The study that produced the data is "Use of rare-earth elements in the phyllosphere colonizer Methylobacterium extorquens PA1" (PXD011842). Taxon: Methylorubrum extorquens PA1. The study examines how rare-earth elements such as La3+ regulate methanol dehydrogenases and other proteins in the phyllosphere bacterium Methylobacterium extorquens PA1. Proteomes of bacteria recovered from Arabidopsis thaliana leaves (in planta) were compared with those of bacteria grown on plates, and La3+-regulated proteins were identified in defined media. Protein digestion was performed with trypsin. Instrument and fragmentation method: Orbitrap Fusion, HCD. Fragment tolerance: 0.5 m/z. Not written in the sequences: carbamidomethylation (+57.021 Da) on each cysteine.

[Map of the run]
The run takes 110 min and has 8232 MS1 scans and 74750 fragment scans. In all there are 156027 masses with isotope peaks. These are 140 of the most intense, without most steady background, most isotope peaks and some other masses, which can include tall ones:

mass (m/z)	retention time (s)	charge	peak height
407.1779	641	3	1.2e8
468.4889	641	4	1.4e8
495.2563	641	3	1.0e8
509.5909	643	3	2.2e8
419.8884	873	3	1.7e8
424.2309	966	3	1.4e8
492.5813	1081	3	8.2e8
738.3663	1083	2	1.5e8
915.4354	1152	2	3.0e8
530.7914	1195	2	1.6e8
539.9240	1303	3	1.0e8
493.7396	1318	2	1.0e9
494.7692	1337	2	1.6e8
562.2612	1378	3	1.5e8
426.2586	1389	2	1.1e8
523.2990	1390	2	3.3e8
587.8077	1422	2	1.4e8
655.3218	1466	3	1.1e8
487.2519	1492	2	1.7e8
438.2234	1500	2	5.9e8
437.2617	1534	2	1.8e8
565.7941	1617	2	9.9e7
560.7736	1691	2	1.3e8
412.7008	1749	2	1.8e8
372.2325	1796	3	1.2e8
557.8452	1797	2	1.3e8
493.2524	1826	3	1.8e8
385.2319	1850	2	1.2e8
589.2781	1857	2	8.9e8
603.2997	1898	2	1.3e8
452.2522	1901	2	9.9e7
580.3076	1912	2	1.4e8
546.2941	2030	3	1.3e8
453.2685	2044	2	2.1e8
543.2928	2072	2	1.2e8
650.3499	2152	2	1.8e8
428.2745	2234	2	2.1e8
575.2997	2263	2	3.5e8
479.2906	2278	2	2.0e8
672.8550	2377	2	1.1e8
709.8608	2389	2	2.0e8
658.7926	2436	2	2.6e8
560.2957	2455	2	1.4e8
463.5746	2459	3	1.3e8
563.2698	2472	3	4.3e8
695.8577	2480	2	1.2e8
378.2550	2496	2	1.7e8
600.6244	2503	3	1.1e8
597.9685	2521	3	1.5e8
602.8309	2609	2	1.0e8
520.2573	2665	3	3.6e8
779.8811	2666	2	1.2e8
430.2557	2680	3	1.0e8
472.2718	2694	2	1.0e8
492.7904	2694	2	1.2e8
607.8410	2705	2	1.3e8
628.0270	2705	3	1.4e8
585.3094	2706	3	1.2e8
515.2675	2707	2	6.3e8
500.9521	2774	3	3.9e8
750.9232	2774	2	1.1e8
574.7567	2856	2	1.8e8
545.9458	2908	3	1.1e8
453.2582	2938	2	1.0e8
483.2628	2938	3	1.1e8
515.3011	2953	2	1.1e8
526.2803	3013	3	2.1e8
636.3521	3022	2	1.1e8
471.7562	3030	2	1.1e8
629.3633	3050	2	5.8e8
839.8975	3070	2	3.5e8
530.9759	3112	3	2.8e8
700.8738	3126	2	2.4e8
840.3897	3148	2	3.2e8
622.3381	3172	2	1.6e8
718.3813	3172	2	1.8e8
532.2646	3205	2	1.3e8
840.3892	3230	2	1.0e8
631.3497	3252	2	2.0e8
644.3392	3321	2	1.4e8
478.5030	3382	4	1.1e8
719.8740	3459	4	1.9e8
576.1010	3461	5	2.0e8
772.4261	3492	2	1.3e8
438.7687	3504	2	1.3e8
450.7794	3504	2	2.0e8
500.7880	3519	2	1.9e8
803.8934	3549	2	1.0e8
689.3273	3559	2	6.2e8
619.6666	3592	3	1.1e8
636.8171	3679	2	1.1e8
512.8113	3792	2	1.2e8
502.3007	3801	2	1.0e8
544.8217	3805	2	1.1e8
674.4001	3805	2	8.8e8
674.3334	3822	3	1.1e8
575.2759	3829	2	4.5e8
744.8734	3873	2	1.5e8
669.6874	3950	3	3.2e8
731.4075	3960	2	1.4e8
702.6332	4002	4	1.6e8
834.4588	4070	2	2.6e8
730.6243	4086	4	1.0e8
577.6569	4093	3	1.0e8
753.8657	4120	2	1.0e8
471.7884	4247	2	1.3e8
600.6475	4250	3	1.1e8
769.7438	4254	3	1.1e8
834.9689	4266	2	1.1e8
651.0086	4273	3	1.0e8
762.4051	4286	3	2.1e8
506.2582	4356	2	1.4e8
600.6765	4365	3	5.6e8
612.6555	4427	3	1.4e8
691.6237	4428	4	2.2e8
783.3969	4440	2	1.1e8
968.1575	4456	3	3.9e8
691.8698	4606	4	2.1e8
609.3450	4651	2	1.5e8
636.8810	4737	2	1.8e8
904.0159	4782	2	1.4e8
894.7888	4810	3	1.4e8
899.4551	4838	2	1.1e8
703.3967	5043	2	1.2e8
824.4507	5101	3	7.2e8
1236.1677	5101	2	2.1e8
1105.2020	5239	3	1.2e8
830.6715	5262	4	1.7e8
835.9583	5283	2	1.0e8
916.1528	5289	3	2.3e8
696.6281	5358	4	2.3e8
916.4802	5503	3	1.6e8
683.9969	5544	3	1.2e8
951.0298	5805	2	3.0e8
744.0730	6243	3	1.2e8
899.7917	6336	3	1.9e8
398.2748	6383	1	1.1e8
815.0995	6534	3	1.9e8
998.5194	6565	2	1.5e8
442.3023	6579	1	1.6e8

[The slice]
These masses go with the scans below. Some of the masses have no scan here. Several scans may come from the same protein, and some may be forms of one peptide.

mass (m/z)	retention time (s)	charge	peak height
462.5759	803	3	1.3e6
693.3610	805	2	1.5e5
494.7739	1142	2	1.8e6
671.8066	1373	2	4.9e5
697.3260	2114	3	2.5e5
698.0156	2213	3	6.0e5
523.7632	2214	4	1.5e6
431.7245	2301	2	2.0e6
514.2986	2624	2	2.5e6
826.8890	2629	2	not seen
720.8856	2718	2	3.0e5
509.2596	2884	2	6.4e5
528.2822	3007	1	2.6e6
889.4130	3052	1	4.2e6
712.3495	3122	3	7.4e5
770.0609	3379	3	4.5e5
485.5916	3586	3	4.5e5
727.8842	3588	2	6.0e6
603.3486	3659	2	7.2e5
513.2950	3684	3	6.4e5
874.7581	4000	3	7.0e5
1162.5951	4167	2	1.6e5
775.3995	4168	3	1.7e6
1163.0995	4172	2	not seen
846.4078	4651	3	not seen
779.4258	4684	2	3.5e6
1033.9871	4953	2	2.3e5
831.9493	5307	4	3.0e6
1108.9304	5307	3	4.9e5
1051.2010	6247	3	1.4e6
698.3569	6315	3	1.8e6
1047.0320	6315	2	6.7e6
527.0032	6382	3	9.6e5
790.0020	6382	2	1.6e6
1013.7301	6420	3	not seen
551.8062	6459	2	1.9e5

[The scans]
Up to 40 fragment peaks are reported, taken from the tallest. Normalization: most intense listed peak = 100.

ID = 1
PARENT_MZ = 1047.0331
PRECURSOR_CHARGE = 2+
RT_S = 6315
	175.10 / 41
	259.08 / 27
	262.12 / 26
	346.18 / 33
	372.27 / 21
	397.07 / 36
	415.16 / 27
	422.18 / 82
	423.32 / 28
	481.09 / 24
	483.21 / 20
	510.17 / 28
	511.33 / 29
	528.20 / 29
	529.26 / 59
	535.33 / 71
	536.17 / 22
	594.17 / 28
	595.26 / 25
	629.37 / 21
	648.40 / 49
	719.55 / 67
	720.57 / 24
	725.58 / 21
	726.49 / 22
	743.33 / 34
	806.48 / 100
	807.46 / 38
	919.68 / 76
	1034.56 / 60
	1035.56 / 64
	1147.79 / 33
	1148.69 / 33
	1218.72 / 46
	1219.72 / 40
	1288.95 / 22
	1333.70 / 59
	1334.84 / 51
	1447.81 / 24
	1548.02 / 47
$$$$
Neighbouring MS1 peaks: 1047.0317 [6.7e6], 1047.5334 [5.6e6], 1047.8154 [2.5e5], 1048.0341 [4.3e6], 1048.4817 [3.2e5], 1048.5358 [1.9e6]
Interpretation: SGNSSLTLDALDLSALLCSR
Posterior probability: 99%
Source protein: Histidine phosphotransferase ChpT C-terminal domain-containing protein (Mchl_1808, B7KUG6, Methylorubrum extorquens)
Identified fragments: 806.48 = y7, 422.18 = y3, 919.68 = y8, 535.33 = y4, 719.55 = y6, 1034.56 = y9, 529.26 = b6-17, 1333.70 = y12, 1334.84 = y12 iso1, 648.40 = y5, 1548.02 = y14, 1218.72 = y11, 175.10 = y1, 1219.72 = y11 iso1, 807.46 = y7 iso1, 743.33 = b8-17, 346.18 = b4, 1147.79 = y10, 528.20 = b6-18, 423.32 = y3 iso1, 415.16 = b5-18, 259.08 = b3, 262.12 = y2, 720.57 = y6 iso1, 536.17 = y4 iso1, 629.37 = b7-18

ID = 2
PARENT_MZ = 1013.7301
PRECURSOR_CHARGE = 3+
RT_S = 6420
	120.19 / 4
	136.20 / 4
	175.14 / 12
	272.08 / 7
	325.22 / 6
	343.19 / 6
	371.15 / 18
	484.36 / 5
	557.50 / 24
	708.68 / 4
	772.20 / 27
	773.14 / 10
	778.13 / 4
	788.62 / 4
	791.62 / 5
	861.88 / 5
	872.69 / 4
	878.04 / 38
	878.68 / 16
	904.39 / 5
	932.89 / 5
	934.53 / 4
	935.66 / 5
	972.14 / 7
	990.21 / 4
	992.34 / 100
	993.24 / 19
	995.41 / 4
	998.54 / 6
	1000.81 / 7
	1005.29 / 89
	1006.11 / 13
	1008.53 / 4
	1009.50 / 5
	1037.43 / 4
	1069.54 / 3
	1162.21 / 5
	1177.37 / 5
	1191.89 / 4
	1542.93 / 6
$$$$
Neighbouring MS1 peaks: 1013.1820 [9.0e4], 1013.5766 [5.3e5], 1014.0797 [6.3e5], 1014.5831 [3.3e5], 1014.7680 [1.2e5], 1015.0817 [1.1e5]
Interpretation: unassigned

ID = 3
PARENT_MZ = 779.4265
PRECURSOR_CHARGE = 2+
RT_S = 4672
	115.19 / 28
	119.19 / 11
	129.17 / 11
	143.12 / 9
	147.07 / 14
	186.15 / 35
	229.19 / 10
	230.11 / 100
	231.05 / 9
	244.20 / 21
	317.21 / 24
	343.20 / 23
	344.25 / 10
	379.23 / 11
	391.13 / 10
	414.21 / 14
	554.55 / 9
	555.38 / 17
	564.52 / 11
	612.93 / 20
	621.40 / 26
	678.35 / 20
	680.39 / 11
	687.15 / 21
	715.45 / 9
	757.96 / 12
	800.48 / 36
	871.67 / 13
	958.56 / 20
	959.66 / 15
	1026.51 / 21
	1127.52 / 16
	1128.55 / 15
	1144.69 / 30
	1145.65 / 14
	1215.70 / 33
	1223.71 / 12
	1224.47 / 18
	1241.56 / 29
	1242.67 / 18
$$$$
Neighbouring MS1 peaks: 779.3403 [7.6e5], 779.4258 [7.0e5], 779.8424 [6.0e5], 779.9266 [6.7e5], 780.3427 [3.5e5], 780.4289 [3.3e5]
Interpretation: TQIAWSAPQALFPK
Posterior probability: 99%
Source protein: Histidine phosphotransferase ChpT C-terminal domain-containing protein (Mchl_1808, B7KUG6, Methylorubrum extorquens)
Identified fragments: 230.11 = b2, 800.48 = y7, 1215.70 = y11, 1144.69 = y10, 343.20 = b3, 1026.51 = a10, 244.20 = y2, 958.56 = y9, 1127.52 = y10-17, 1128.55 = y10-17 iso1, 959.66 = y9 iso1, 147.07 = y1, 414.21 = b4, 1145.65 = y10 iso1, 129.17 = y1-18, 391.13 = y3

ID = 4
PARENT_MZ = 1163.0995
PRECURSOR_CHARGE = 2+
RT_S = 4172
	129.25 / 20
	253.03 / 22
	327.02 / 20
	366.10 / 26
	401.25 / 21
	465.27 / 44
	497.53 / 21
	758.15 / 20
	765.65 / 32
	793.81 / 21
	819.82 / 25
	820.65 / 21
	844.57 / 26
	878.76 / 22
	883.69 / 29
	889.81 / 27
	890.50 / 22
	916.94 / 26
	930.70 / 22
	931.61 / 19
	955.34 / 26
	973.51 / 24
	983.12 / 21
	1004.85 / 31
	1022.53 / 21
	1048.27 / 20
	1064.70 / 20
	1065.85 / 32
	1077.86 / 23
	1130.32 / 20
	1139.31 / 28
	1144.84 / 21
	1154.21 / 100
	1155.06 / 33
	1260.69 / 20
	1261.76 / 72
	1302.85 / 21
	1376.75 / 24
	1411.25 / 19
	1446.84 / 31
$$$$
Interpretation: HDIVTAQLADGSADAGSIVQLSR with an M+1 precursor
Posterior probability: 90%
Source protein: Peptide chain release factor 1 (prfA, A9W1A4, Methylorubrum extorquens)
Identified fragments: 1261.76 = b13-18, 465.27 = b4, 765.65 = b7, 1446.84 = y15, 366.10 = b3, 844.57 = y17^2+, 1376.75 = b14-18, 253.03 = b2, 878.76 = b8, 930.70 = y9, 1260.69 = y13, 1064.70 = b10

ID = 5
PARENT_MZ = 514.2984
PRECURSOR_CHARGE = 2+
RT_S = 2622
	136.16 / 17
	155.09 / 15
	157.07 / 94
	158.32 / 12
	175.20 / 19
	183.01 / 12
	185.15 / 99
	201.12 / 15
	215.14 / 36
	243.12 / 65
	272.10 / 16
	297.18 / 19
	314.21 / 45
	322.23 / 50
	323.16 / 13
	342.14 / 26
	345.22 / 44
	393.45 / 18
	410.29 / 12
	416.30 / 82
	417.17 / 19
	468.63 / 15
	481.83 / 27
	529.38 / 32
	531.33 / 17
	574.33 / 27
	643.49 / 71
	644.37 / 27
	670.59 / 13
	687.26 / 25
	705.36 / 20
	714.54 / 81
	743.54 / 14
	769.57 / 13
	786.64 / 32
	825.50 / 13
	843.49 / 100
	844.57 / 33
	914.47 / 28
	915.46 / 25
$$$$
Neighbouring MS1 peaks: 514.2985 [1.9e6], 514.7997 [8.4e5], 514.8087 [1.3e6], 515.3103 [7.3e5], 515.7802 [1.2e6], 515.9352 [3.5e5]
Interpretation: LAEANLAGIR
Posterior probability: 99%
Source protein: Peptide chain release factor 1 (prfA, A9W1A4, Methylorubrum extorquens)
Identified fragments: 843.49 = y8, 185.15 = b2, 157.07 = a2 or y1-18, 416.30 = y4, 714.54 = y7, 643.49 = y6, 322.23 = y6^2+, 314.21 = b3, 345.22 = y3, 844.57 = y8 iso1, 529.38 = y5, 914.47 = y9, 644.37 = y6 iso1, 175.20 = y1, 297.18 = b3-17, 417.17 = y4 iso1, 825.50 = y8-18 or a9

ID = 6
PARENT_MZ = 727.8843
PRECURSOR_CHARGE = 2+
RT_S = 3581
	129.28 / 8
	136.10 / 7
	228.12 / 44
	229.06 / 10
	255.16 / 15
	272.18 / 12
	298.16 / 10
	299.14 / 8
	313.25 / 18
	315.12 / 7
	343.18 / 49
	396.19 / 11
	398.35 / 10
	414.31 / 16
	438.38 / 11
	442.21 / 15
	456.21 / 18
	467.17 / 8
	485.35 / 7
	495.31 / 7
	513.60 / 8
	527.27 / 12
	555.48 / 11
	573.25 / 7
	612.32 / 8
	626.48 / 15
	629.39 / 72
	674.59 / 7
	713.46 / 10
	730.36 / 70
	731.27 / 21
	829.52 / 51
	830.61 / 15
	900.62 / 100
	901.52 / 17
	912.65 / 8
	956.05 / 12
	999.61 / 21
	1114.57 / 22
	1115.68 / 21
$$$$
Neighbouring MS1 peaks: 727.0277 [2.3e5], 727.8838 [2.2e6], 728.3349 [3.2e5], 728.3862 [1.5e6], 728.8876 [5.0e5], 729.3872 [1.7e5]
Interpretation: GGLIDVAVTGGGDAPR
Posterior probability: 99%
Source protein: Histidine phosphotransferase ChpT C-terminal domain-containing protein (Mchl_1808, B7KUG6, Methylorubrum extorquens)
Identified fragments: 900.62 = y10, 629.39 = y7, 730.36 = y8, 829.52 = y9, 343.18 = y3, 228.12 = b3, 1114.57 = y12, 999.61 = y11, 731.27 = y8 iso1, 313.25 = a4, 456.21 = b5, 901.52 = y10 iso1, 626.48 = b7, 255.16 = y2-17, 830.61 = y9 iso1, 527.27 = a6, 272.18 = y2, 438.38 = b5-18, 555.48 = b6, 713.46 = y8-17, 912.65 = a11, 612.32 = y7-17

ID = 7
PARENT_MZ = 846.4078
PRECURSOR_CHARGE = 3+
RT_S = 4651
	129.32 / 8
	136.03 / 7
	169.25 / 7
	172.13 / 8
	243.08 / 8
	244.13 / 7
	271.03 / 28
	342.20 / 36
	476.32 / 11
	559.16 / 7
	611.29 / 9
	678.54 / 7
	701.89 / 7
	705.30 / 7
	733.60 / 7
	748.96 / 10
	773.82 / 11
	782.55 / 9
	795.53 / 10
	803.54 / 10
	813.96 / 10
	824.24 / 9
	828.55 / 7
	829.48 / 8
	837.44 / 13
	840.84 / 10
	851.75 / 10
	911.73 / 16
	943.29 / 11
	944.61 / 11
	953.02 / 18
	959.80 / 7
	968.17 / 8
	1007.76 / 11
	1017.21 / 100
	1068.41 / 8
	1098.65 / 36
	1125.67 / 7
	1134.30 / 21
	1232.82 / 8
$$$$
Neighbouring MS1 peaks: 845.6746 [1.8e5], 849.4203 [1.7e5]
Interpretation: [+43.0058]-GAVAYPNPIDRFSDEEMRDALK
Posterior probability: 40%
Source protein: Putative ABC transporter, fused permease and ATPase components, putative membrane protein (TK0001_0830, A0A2N9AJM4, Methylorubrum extorquens), if the peptide is right
Identified fragments: 1017.21 = y17^2+, 1098.65 = y18^2+, 342.20 = b4, 271.03 = b3, 1134.30 = y19^2+, 911.73 = y15^2+, 773.82 = b14^2+, 795.53 = b8-18, 748.96 = y12^2+, 840.84 = p-18^3+, 968.17 = y16^2+ or b17^2+, 829.48 = b15-18^2+, 172.13 = b2, 678.54 = y17^3+, 136.03 = Imm-Y, 733.60 = y6

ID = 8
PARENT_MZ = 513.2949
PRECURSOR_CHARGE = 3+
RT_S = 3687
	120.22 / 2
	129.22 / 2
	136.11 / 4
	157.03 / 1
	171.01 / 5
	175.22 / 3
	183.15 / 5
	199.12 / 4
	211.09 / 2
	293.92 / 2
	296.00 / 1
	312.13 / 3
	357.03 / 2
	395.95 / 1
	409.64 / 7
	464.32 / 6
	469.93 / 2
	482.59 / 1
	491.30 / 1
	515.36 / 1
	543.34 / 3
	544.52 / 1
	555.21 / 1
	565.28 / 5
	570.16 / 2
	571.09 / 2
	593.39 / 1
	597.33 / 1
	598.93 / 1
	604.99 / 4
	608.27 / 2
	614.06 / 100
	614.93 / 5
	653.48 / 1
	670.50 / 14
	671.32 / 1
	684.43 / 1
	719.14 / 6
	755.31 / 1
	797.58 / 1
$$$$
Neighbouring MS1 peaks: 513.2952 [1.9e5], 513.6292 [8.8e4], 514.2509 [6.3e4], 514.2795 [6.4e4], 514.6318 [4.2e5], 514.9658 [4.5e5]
Interpretation: TPIPSDRLDAILAR
Posterior probability: 99%
Source protein: Peptide chain release factor 1 (prfA, A9W1A4, Methylorubrum extorquens)
Identified fragments: 614.06 = y11^2+, 670.50 = y12^2+, 409.64 = y11^3+, 464.32 = y8^2+, 719.14 = y13^2+, 565.28 = y10^2+, 199.12 = b2, 604.99 = y11-18^2+, 543.34 = y5, 312.13 = b3, 175.22 = y1, 544.52 = y5 iso1

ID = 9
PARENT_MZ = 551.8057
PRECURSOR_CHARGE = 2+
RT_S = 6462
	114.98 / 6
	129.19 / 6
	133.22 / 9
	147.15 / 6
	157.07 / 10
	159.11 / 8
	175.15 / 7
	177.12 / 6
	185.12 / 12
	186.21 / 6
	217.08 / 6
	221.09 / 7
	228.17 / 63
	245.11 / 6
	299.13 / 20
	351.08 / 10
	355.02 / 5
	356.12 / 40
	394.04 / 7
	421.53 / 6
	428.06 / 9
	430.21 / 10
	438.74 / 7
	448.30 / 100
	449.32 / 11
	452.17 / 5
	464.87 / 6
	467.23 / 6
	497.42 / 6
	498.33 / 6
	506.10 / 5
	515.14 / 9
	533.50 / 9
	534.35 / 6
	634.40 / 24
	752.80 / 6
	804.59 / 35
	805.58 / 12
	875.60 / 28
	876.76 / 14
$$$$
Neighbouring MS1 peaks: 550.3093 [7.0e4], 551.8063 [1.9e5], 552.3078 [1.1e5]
Interpretation: [+43.0058]-AIAGIWPFGK
Posterior probability: 90%
Source protein: Putative ABC transporter, fused permease and ATPase components, putative membrane protein (TK0001_0830, A0A2N9AJM4, Methylorubrum extorquens)
Identified fragments: 448.30 = y4, 228.17 = b2, 356.12 = b4, 804.59 = y7, 875.60 = y8, 634.40 = y5, 299.13 = b3, 876.76 = y8 iso1, 805.58 = y7 iso1, 449.32 = y4 iso1, 351.08 = y3, 430.21 = y4-18, 159.11 = Imm-W, 147.15 = y1, 114.98 = b1, 129.19 = y1-18

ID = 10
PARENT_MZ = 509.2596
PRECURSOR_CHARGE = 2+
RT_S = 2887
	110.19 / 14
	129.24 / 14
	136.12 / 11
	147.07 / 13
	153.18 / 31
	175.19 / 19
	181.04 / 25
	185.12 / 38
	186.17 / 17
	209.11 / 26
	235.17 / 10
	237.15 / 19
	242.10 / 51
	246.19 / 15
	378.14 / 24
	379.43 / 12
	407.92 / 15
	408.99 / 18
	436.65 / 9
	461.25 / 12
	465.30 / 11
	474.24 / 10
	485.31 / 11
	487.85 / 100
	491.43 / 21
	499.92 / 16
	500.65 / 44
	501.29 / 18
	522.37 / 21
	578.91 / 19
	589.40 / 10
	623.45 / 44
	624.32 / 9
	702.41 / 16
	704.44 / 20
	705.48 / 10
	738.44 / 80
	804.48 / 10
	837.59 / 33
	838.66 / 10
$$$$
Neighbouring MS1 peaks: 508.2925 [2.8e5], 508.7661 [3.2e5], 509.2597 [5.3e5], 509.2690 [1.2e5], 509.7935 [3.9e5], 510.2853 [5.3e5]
Interpretation: unidentified

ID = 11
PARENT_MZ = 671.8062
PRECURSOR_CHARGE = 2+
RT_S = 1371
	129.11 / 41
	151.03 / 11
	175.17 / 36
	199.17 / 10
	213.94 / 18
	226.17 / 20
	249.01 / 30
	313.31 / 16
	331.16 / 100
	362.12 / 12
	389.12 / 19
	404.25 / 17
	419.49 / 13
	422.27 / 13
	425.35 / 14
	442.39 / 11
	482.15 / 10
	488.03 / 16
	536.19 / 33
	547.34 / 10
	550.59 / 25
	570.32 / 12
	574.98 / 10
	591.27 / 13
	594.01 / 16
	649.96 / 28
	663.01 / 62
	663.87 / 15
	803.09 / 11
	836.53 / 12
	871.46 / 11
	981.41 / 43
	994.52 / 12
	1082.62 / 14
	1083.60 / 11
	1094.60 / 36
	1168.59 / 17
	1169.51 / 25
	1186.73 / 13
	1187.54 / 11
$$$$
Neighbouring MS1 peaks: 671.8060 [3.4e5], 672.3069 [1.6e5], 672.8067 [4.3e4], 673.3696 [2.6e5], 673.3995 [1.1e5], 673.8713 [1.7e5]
Interpretation: no confident match

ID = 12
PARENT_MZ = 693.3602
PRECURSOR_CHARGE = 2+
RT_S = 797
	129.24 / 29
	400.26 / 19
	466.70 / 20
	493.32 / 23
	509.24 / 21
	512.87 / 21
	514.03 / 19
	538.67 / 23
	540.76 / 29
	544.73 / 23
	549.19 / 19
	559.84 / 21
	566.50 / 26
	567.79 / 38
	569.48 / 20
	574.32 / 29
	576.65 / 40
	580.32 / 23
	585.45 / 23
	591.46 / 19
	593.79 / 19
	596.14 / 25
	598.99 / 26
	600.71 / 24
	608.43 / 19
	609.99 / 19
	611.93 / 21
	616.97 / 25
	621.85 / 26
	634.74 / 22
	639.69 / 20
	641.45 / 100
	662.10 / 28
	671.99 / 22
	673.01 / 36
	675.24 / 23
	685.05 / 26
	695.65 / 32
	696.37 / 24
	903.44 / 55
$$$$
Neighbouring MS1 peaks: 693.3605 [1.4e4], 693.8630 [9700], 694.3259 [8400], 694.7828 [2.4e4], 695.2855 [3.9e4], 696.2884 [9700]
Interpretation: VQRVPDTETQGR
Posterior probability: 90%
Source protein: Peptide chain release factor 1 (prfA, A9W1A4, Methylorubrum extorquens)
Identified fragments: 903.44 = y8, 695.65 = b6, 580.32 = b5

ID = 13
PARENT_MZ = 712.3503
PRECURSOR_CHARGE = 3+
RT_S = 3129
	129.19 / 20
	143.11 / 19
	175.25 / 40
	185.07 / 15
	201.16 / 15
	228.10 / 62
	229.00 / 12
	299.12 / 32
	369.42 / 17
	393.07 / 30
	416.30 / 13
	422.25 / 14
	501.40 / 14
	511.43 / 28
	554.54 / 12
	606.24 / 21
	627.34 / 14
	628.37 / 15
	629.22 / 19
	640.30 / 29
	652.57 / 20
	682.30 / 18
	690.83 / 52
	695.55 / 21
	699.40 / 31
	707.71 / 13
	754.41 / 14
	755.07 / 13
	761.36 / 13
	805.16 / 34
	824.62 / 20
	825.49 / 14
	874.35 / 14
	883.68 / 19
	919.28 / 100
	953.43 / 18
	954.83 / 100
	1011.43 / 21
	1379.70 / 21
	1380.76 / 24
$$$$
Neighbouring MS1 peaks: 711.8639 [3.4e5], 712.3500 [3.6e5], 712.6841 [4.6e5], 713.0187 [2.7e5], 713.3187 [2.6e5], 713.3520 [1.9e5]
Interpretation: [+43.0058]-ALAAEEKPEAEEALEQAHR
Posterior probability: 80%
Source protein: Peptide chain release factor 1 (prfA, A9W1A4, Methylorubrum extorquens), if the peptide is right
Identified fragments: 919.28 = y16^2+, 954.83 = y17^2+, 228.10 = b2, 690.83 = y12^2+, 175.25 = y1, 299.12 = b3, 640.30 = y5, 511.43 = y4, 1011.43 = y18^2+, 1379.70 = y12, 824.62 = y7, 883.68 = y15^2+, 953.43 = y8, 628.37 = b6, 754.41 = y13^2+

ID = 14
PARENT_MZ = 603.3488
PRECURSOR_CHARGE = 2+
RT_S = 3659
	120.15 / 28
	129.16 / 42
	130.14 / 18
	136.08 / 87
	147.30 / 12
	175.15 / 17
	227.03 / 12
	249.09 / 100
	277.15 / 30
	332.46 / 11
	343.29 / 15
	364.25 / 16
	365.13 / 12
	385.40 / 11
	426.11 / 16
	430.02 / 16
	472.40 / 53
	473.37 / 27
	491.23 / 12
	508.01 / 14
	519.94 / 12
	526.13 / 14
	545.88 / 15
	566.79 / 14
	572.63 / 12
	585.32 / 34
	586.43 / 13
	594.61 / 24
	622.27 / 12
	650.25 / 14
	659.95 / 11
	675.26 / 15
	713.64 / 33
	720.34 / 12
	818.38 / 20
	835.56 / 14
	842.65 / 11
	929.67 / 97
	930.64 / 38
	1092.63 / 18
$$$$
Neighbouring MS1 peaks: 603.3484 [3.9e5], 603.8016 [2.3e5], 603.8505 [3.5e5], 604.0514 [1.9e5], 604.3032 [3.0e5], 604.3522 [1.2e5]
Interpretation: IYSEQIALLR
Posterior probability: 99%
Source protein: Putative ABC transporter, fused permease and ATPase components, putative membrane protein (TK0001_0830, A0A2N9AJM4, Methylorubrum extorquens)
Identified fragments: 249.09 = a2, 929.67 = y8, 136.08 = Imm-Y, 472.40 = y4, 930.64 = y8 iso1, 585.32 = y5, 713.64 = y6, 277.15 = b2, 594.61 = p-18^2+, 1092.63 = y9, 175.15 = y1, 364.25 = b3, 586.43 = y5 iso1, 842.65 = y7

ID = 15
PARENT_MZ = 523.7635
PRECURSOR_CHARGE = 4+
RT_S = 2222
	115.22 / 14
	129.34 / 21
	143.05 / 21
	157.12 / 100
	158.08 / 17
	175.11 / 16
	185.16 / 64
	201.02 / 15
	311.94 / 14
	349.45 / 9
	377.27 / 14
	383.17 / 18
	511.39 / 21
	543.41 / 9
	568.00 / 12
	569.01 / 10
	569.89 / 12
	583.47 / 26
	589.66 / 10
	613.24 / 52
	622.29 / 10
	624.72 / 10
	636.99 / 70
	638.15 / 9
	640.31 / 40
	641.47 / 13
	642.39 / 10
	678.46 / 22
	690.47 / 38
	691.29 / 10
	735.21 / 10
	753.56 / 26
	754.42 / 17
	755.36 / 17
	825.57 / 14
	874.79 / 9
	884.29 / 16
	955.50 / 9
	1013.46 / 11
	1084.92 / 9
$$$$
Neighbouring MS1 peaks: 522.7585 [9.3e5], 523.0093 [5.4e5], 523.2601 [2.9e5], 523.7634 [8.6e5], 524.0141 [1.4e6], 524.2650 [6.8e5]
Interpretation: ALAAEEKPEAEEALEQAHR
Posterior probability: 99%
Source protein: Peptide chain release factor 1 (prfA, A9W1A4, Methylorubrum extorquens)
Identified fragments: 157.12 = a2 or y1-18, 636.99 = y17^3+, 185.16 = b2, 613.24 = y16^3+, 640.31 = y5, 690.47 = y12^2+, 511.39 = y4, 383.17 = y3, 175.11 = y1, 377.27 = y6^2+, 641.47 = y5 iso1, 589.66 = y15^3+, 622.29 = y5-18

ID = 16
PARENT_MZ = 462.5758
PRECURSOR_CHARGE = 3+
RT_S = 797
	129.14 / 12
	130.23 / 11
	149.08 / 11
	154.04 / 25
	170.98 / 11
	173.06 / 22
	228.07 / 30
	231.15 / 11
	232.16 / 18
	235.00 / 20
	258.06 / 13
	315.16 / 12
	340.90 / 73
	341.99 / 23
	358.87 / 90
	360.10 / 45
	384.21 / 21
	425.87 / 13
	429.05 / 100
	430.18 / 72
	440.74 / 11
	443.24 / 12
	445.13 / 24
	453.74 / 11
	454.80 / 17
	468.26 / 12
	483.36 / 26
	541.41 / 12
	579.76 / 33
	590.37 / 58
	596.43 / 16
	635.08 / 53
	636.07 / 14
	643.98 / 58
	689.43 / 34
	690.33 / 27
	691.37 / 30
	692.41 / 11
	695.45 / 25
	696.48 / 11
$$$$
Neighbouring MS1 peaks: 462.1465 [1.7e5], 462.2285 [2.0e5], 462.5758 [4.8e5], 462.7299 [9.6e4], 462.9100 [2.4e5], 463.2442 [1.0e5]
Interpretation: VQRVPDTETQGR
Posterior probability: 99%
Source protein: Peptide chain release factor 1 (prfA, A9W1A4, Methylorubrum extorquens)
Identified fragments: 643.98 = y11^2+, 590.37 = y5, 579.76 = y10^2+, 228.07 = b2, 691.37 = y6, 483.36 = b4, 695.45 = b6, 384.21 = b3, 232.16 = y2, 443.24 = y4-18 or y8-18^2+, 231.15 = y4^2+, 696.48 = b6 iso1, 692.41 = y6 iso1

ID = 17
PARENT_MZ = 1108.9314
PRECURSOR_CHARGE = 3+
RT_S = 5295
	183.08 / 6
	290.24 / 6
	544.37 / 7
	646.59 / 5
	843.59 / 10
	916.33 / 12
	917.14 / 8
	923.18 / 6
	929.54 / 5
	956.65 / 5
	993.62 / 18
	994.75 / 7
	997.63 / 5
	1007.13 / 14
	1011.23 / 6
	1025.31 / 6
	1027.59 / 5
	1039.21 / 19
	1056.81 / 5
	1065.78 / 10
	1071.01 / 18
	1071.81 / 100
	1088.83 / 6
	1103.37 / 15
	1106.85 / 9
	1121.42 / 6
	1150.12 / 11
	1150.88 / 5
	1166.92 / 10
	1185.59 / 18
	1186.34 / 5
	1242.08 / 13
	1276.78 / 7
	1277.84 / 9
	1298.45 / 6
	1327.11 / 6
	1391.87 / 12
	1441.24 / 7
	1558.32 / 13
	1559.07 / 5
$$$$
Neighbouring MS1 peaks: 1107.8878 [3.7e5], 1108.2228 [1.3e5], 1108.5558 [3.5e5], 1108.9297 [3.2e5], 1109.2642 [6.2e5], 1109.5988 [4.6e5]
Interpretation: IPPHVEGLIAGTPEGGTVDAHGILPFYAGLVAR
Posterior probability: 90%
Source protein: Histidine phosphotransferase ChpT C-terminal domain-containing protein (Mchl_1808, B7KUG6, Methylorubrum extorquens)
Identified fragments: 1039.21 = y31^3+, 1071.01 = y21^2+, 993.62 = y9, 1185.59 = b12 or y24^2+, 1103.37 = p-18^3+, 1558.32 = y31^2+, 1242.08 = y25^2+, 1166.92 = b24^2+, 843.59 = b8, 1106.85 = y10, 994.75 = y9 iso1, 1276.78 = y12, 544.37 = b5, 1441.24 = y29^2+, 1298.45 = y26^2+, 183.08 = a2, 1327.11 = y27^2+, 1025.31 = b21^2+, 290.24 = b3-18, 1121.42 = y22^2+, 1027.59 = b10

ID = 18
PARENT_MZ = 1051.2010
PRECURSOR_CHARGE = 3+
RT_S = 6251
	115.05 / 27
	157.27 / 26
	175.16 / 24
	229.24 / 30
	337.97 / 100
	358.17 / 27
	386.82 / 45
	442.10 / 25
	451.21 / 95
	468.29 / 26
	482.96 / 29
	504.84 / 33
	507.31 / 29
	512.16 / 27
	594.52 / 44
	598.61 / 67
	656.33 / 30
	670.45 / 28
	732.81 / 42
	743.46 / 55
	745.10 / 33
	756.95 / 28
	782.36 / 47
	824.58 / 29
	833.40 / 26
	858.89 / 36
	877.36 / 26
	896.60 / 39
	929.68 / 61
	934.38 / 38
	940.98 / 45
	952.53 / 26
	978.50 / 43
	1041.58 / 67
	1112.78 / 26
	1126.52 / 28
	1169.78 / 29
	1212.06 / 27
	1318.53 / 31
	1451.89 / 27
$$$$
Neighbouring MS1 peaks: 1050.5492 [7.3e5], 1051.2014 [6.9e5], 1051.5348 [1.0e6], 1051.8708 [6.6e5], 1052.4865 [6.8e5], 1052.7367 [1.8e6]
Interpretation: AILAKPDWLFLDESTAALDEETEAAIYR
Posterior probability: 90%
Source protein: Putative ABC transporter, fused permease and ATPase components, putative membrane protein (TK0001_0830, A0A2N9AJM4, Methylorubrum extorquens)
Identified fragments: 337.97 = y2, 451.21 = y3, 594.52 = b6, 978.50 = b18^2+, 504.84 = b9^2+, 756.95 = b13^2+, 1451.89 = y13, 952.53 = y8, 877.36 = b8-18 or b16-18^2+, 157.27 = a2 or y1-18, 175.16 = y1

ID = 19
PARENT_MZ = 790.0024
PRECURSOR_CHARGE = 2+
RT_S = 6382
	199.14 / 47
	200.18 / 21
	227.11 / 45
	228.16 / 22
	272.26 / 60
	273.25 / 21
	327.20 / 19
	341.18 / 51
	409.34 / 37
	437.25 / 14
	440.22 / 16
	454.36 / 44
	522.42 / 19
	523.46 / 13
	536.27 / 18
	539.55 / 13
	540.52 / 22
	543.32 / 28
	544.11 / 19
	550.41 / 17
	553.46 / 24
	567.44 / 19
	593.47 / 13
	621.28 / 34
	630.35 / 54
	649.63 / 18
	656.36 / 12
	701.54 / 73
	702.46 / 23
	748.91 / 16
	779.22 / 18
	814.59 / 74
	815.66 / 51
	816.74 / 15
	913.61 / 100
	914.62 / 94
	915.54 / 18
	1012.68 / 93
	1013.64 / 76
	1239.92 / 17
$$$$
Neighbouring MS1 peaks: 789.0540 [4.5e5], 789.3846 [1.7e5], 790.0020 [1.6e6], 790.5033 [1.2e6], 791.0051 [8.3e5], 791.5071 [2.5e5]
Interpretation: LLLNLVVIASSAIPR
Posterior probability: 99%
Source protein: Histidine phosphotransferase ChpT C-terminal domain-containing protein (Mchl_1808, B7KUG6, Methylorubrum extorquens)
Identified fragments: 913.61 = y9, 1012.68 = y10, 1013.64 = y10 iso1, 814.59 = y8, 701.54 = y7, 272.26 = y2, 630.35 = y6, 199.14 = a2, 227.11 = b2, 454.36 = b4, 543.32 = y5, 702.46 = y7 iso1, 567.44 = b5, 649.63 = b6-17, 1239.92 = y12, 550.41 = b5-17, 437.25 = b4-17

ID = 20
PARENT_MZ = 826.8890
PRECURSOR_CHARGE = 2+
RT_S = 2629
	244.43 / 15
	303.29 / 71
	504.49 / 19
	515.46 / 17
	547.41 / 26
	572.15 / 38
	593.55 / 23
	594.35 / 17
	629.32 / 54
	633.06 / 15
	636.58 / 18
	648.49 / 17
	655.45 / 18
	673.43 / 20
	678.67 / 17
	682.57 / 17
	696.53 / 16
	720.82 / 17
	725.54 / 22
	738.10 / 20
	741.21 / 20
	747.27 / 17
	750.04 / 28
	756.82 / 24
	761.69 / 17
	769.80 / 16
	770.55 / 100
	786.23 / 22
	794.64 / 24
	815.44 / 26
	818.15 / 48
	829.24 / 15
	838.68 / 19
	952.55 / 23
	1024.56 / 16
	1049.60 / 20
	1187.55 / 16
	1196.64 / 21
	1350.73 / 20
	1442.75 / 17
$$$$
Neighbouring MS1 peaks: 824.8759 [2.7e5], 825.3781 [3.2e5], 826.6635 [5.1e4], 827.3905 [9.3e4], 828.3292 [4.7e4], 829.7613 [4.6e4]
Interpretation: IPFVDEHADNPDQR
Posterior probability: 99%
Source protein: Putative ABC transporter, fused permease and ATPase components, putative membrane protein (TK0001_0830, A0A2N9AJM4, Methylorubrum extorquens)
Identified fragments: 770.55 = y13^2+, 303.29 = y2, 629.32 = y5, 818.15 = p-18^2+, 815.44 = y7, 952.55 = y8, 1196.64 = y10, 673.43 = a6, 1350.73 = b12, 648.49 = y11^2+, 515.46 = y4, 1442.75 = y12, 1024.56 = b9

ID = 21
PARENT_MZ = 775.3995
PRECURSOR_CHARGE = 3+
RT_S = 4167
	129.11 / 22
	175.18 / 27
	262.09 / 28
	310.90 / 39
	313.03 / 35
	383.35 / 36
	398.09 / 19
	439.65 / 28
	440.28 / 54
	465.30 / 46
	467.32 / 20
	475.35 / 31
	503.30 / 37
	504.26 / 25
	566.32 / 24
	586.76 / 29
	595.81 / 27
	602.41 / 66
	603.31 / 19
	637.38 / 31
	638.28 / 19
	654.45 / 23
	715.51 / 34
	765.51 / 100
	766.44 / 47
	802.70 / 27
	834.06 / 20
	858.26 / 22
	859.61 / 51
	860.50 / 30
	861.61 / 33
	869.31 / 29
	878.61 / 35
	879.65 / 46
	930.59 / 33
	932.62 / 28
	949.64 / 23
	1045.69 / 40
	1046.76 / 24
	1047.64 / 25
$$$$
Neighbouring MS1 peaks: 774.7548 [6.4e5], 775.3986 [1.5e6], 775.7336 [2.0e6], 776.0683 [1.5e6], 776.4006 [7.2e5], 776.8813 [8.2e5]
Interpretation: HDIVTAQLADGSADAGSIVQLSR
Posterior probability: 99%
Source protein: Peptide chain release factor 1 (prfA, A9W1A4, Methylorubrum extorquens)
Identified fragments: 765.51 = b7, 602.41 = y5, 859.61 = y8, 766.44 = b7 iso1, 465.30 = b4, 1045.69 = y10, 503.30 = y4, 383.35 = b7^2+, 878.61 = b8, 715.51 = y6, 930.59 = y9, 475.35 = b9^2+, 637.38 = b6, 262.09 = y2, 932.62 = b9-17, 439.65 = b8^2+, 802.70 = y7, 175.18 = y1, 595.81 = b12-18^2+, 1047.64 = b10-17, 566.32 = b5, 1046.76 = y10 iso1, 949.64 = b9, 603.31 = y5 iso1

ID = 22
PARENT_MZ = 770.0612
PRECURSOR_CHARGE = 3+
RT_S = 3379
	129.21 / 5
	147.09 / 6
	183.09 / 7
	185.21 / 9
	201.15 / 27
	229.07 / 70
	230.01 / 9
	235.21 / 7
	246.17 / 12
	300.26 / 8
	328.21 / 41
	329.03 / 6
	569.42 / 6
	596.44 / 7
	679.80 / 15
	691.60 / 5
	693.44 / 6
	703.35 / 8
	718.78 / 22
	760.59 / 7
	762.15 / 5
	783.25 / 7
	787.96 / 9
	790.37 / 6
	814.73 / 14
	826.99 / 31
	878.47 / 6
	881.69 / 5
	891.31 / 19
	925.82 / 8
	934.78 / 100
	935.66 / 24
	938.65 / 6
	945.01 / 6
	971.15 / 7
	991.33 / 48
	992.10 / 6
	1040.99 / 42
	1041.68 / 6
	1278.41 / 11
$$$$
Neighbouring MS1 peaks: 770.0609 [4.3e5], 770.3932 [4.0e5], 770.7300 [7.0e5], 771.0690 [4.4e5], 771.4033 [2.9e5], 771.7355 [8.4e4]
Interpretation: VEVISESEGTAGGYREVVAEVK
Posterior probability: 90%
Source protein: Peptide chain release factor 1 (prfA, A9W1A4, Methylorubrum extorquens)
Identified fragments: 934.78 = y18^2+, 229.07 = b2, 991.33 = y19^2+, 1040.99 = y20^2+, 328.21 = b3, 201.15 = a2, 718.78 = y14^2+, 891.31 = y17^2+, 246.17 = y2, 300.26 = a3, 783.25 = y15^2+, 147.09 = y1, 129.21 = y1-18

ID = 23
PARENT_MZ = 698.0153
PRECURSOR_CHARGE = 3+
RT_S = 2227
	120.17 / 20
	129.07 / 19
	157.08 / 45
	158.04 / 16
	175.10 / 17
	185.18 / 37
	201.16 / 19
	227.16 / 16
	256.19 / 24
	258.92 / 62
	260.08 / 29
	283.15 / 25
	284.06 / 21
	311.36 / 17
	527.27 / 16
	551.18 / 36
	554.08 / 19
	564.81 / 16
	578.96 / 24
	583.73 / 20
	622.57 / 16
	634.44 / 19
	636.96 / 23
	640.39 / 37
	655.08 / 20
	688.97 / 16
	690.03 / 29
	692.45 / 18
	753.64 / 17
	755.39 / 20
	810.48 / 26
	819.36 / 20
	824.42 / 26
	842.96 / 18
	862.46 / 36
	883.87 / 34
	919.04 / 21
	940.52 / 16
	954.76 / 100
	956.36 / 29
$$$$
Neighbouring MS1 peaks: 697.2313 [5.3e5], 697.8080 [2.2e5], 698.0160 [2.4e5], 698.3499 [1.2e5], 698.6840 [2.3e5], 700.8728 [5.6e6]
The same neutral mass as scan 15, at another charge and at about the same time. Recurring here: that scan's b2, y1, y5 and y17^3+.
Interpretation: ALAAEEKPEAEEALEQAHR
Posterior probability: 99%
Source protein: Peptide chain release factor 1 (prfA, A9W1A4, Methylorubrum extorquens)
Identified fragments: 954.76 = y17^2+, 157.08 = a2 or y1-18, 185.18 = b2, 640.39 = y5, 883.87 = y15^2+, 824.42 = y7, 810.48 = b8, 256.19 = b3, 636.96 = y17^3+, 919.04 = y16^2+, 819.36 = y14^2+, 175.10 = y1

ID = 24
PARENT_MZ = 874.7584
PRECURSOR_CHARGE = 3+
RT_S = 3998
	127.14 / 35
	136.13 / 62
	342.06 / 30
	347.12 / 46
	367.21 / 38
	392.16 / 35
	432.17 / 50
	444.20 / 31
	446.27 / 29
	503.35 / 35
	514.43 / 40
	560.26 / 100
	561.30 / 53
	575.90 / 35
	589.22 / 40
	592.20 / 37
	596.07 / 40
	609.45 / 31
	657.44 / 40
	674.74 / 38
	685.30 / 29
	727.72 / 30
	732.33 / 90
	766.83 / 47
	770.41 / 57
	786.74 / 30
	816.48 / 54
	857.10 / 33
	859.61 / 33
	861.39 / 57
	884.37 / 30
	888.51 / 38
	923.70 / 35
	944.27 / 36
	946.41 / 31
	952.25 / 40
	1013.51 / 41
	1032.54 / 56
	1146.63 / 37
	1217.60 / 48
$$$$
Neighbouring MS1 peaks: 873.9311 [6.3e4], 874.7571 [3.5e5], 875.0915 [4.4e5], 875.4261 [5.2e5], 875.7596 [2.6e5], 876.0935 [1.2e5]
Interpretation: AMTQAEALAGAGYGLANGNETAGGVTAR
Posterior probability: 90%
Source protein: Putative ABC transporter, fused permease and ATPase components, putative membrane protein (TK0001_0830, A0A2N9AJM4, Methylorubrum extorquens)
Identified fragments: 560.26 = y6, 732.33 = y8, 136.13 = Imm-Y, 861.39 = y9, 1032.54 = y11, 816.48 = b8, 432.17 = b4, 1217.60 = y13, 347.12 = y3, 1146.63 = y12, 944.27 = b10, 503.35 = y5, 946.41 = b20^2+, 609.45 = y13^2+, 446.27 = y4, 685.30 = b7-18 or y15-18^2+

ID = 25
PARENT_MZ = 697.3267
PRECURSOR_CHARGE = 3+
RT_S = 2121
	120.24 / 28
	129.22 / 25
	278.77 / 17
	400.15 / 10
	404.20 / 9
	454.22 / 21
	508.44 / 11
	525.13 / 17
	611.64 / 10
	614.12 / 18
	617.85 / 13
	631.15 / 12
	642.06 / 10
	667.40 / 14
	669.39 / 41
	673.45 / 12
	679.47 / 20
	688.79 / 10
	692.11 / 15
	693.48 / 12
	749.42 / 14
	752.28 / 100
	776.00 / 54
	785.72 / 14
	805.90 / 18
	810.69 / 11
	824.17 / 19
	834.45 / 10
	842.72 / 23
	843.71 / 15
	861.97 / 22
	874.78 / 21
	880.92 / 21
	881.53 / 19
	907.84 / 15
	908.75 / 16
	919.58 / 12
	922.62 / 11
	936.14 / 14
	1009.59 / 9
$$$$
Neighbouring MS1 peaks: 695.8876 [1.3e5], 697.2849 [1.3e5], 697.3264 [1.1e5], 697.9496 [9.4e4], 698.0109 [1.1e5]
Interpretation: no reliable match

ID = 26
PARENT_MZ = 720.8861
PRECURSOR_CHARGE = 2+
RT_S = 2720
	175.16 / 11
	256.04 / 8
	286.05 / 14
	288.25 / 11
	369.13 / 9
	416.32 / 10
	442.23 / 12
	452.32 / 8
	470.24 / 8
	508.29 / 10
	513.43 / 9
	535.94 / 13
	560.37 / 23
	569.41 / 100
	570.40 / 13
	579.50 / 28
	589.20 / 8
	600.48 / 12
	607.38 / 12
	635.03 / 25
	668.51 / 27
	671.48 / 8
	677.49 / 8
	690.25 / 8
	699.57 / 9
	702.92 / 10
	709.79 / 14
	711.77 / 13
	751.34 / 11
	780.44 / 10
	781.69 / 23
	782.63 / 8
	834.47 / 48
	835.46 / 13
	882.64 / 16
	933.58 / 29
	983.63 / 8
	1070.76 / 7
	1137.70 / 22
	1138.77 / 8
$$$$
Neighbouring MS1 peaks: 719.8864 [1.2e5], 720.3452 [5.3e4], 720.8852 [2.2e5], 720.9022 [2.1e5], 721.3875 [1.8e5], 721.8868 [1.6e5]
Interpretation: ATMPGTTIVSIGHR
Posterior probability: 99%
Source protein: Putative ABC transporter, fused permease and ATPase components, putative membrane protein (TK0001_0830, A0A2N9AJM4, Methylorubrum extorquens)
Identified fragments: 569.41 = y5, 668.51 = y6, 635.03 = y12^2+, 781.69 = y7, 1137.70 = y11, 882.64 = y8, 570.40 = y5 iso1, 175.16 = y1, 782.63 = y7 iso1, 983.63 = y9, 1138.77 = y11 iso1

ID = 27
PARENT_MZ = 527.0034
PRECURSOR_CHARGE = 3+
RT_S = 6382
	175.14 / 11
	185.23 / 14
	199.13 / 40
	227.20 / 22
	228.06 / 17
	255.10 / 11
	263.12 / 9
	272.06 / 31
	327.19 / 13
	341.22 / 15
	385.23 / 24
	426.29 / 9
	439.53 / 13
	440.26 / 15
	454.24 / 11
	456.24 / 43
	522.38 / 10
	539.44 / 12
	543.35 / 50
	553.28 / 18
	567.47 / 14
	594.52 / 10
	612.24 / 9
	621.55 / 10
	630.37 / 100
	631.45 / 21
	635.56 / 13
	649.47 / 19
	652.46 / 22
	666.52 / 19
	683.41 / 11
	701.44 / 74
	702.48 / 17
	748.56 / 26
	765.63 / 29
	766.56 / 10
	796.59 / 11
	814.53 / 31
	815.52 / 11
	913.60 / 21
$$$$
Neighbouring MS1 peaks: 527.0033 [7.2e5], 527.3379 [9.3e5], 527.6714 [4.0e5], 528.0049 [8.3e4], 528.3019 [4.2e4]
Same neutral mass as scan 19, in a different charge state and at about the same time. Shared peaks include that scan's b4, b5, y2, y5, y6, y7, y8 and y9.
Interpretation: LLLNLVVIASSAIPR
Posterior probability: 99%
Source protein: Histidine phosphotransferase ChpT C-terminal domain-containing protein (Mchl_1808, B7KUG6, Methylorubrum extorquens)
Identified fragments: 630.37 = y6, 701.44 = y7, 543.35 = y5, 456.24 = y4, 199.13 = a2, 814.53 = y8, 272.06 = y2, 765.63 = b7, 748.56 = b7-17, 385.23 = y3, 227.20 = b2, 631.45 = y6 iso1, 913.60 = y9, 649.47 = b6-17, 666.52 = b6, 702.48 = y7 iso1, 567.47 = b5, 539.44 = a5, 454.24 = b4, 175.14 = y1, 683.41 = y7-18, 815.52 = y8 iso1, 766.56 = b7 iso1

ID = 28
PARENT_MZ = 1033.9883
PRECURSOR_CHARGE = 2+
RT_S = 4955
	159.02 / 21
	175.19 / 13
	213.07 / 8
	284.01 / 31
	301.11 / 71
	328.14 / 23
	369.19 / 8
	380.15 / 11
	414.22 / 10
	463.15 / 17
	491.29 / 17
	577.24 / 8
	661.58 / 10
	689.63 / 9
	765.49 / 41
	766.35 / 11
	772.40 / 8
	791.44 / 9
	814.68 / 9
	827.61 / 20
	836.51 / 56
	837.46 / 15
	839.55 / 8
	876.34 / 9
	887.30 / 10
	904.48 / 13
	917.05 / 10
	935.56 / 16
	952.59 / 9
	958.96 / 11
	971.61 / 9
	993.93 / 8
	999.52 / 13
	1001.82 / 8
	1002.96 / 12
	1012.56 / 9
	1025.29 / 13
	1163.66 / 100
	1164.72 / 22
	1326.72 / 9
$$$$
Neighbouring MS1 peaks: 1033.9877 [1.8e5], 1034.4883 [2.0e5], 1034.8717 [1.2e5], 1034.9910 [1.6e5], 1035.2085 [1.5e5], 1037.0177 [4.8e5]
Interpretation: WNLPDDYPMVAPSYAATR
Posterior probability: 99%
Source protein: Transcriptional regulator, MucR family (Mchl_5240, B7KVR7, Methylorubrum extorquens)
Identified fragments: 1163.66 = y11, 301.11 = b2, 836.51 = y8, 765.49 = y7, 1164.72 = y11 iso1, 827.61 = y15^2+, 935.56 = y9, 837.46 = y8 iso1, 1025.29 = p-18^2+, 904.48 = b7, 175.19 = y1, 766.35 = y7 iso1, 414.22 = b3, 887.30 = b7-17, 1326.72 = y12

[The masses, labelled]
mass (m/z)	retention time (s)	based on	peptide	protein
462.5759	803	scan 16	VQRVPDTETQGR	prfA
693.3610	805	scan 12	VQRVPDTETQGR	prfA
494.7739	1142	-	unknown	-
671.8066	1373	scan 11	unknown	-
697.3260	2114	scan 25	unknown	-
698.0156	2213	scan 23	ALAAEEKPEAEEALEQAHR	prfA
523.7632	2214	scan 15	ALAAEEKPEAEEALEQAHR	prfA
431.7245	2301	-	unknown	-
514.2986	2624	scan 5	LAEANLAGIR	prfA
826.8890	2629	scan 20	IPFVDEHADNPDQR	Putative ABC transporter, fused permease and ATPase components, putative membrane protein (A0A2N9AJM4)
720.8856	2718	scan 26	ATMPGTTIVSIGHR	Putative ABC transporter, fused permease and ATPase components, putative membrane protein (A0A2N9AJM4)
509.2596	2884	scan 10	unknown	-
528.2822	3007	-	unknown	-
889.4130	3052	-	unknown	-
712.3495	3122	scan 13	[+43.0058]-ALAAEEKPEAEEALEQAHR (uncertain)	prfA, if the peptide is right
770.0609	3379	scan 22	VEVISESEGTAGGYREVVAEVK	prfA
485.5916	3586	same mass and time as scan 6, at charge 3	GGLIDVAVTGGGDAPR	Histidine phosphotransferase ChpT C-terminal domain-containing protein (B7KUG6)
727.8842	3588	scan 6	GGLIDVAVTGGGDAPR	Histidine phosphotransferase ChpT C-terminal domain-containing protein (B7KUG6)
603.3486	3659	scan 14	IYSEQIALLR	Putative ABC transporter, fused permease and ATPase components, putative membrane protein (A0A2N9AJM4)
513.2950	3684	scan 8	TPIPSDRLDAILAR	prfA
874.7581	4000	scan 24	AMTQAEALAGAGYGLANGNETAGGVTAR	Putative ABC transporter, fused permease and ATPase components, putative membrane protein (A0A2N9AJM4)
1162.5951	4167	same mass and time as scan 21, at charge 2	HDIVTAQLADGSADAGSIVQLSR	prfA
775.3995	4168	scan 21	HDIVTAQLADGSADAGSIVQLSR	prfA
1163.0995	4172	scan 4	HDIVTAQLADGSADAGSIVQLSR with an M+1 precursor	prfA
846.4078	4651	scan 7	[+43.0058]-GAVAYPNPIDRFSDEEMRDALK (only a guess)	Putative ABC transporter, fused permease and ATPase components, putative membrane protein (A0A2N9AJM4), if the peptide is right
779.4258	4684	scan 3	TQIAWSAPQALFPK	Histidine phosphotransferase ChpT C-terminal domain-containing protein (B7KUG6)
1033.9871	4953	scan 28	WNLPDDYPMVAPSYAATR	Transcriptional regulator, MucR family (B7KVR7)
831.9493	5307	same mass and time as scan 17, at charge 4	IPPHVEGLIAGTPEGGTVDAHGILPFYAGLVAR	Histidine phosphotransferase ChpT C-terminal domain-containing protein (B7KUG6)
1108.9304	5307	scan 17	IPPHVEGLIAGTPEGGTVDAHGILPFYAGLVAR	Histidine phosphotransferase ChpT C-terminal domain-containing protein (B7KUG6)
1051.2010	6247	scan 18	AILAKPDWLFLDESTAALDEETEAAIYR	Putative ABC transporter, fused permease and ATPase components, putative membrane protein (A0A2N9AJM4)
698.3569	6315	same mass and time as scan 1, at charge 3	SGNSSLTLDALDLSALLCSR	Histidine phosphotransferase ChpT C-terminal domain-containing protein (B7KUG6)
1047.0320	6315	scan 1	SGNSSLTLDALDLSALLCSR	Histidine phosphotransferase ChpT C-terminal domain-containing protein (B7KUG6)
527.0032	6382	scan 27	LLLNLVVIASSAIPR	Histidine phosphotransferase ChpT C-terminal domain-containing protein (B7KUG6)
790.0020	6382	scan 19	LLLNLVVIASSAIPR	Histidine phosphotransferase ChpT C-terminal domain-containing protein (B7KUG6)
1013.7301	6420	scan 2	unknown	-
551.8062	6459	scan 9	[+43.0058]-AIAGIWPFGK	Putative ABC transporter, fused permease and ATPase components, putative membrane protein (A0A2N9AJM4)

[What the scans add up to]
- Scans 1, 3, 6, 17, 19 and 27: 5 peptides of Histidine phosphotransferase ChpT C-terminal domain-containing protein (Mchl_1808, B7KUG6, Methylorubrum extorquens). These scans cover residues 2-21, 102-115, 120-150 and 162-194 of its 246 residues.
- Scans 4, 5, 8, 12, 15, 16, 21, 22 and 23: 6 peptides of Peptide chain release factor 1 (prfA, A9W1A4, Methylorubrum extorquens). These scans cover residues 2-38, 55-64, 78-96, 148-169 and 186-197 of its 361 residues. Scan 13 may belong here too.
- Scans 9, 14, 18, 20, 24 and 26: 6 peptides of Putative ABC transporter, fused permease and ATPase components, putative membrane protein (TK0001_0830, A0A2N9AJM4, Methylorubrum extorquens). These scans cover residues 244-257, 355-364, 467-494, 536-545, 627-654 and 658-671 of its 704 residues. Scan 7 may belong here too.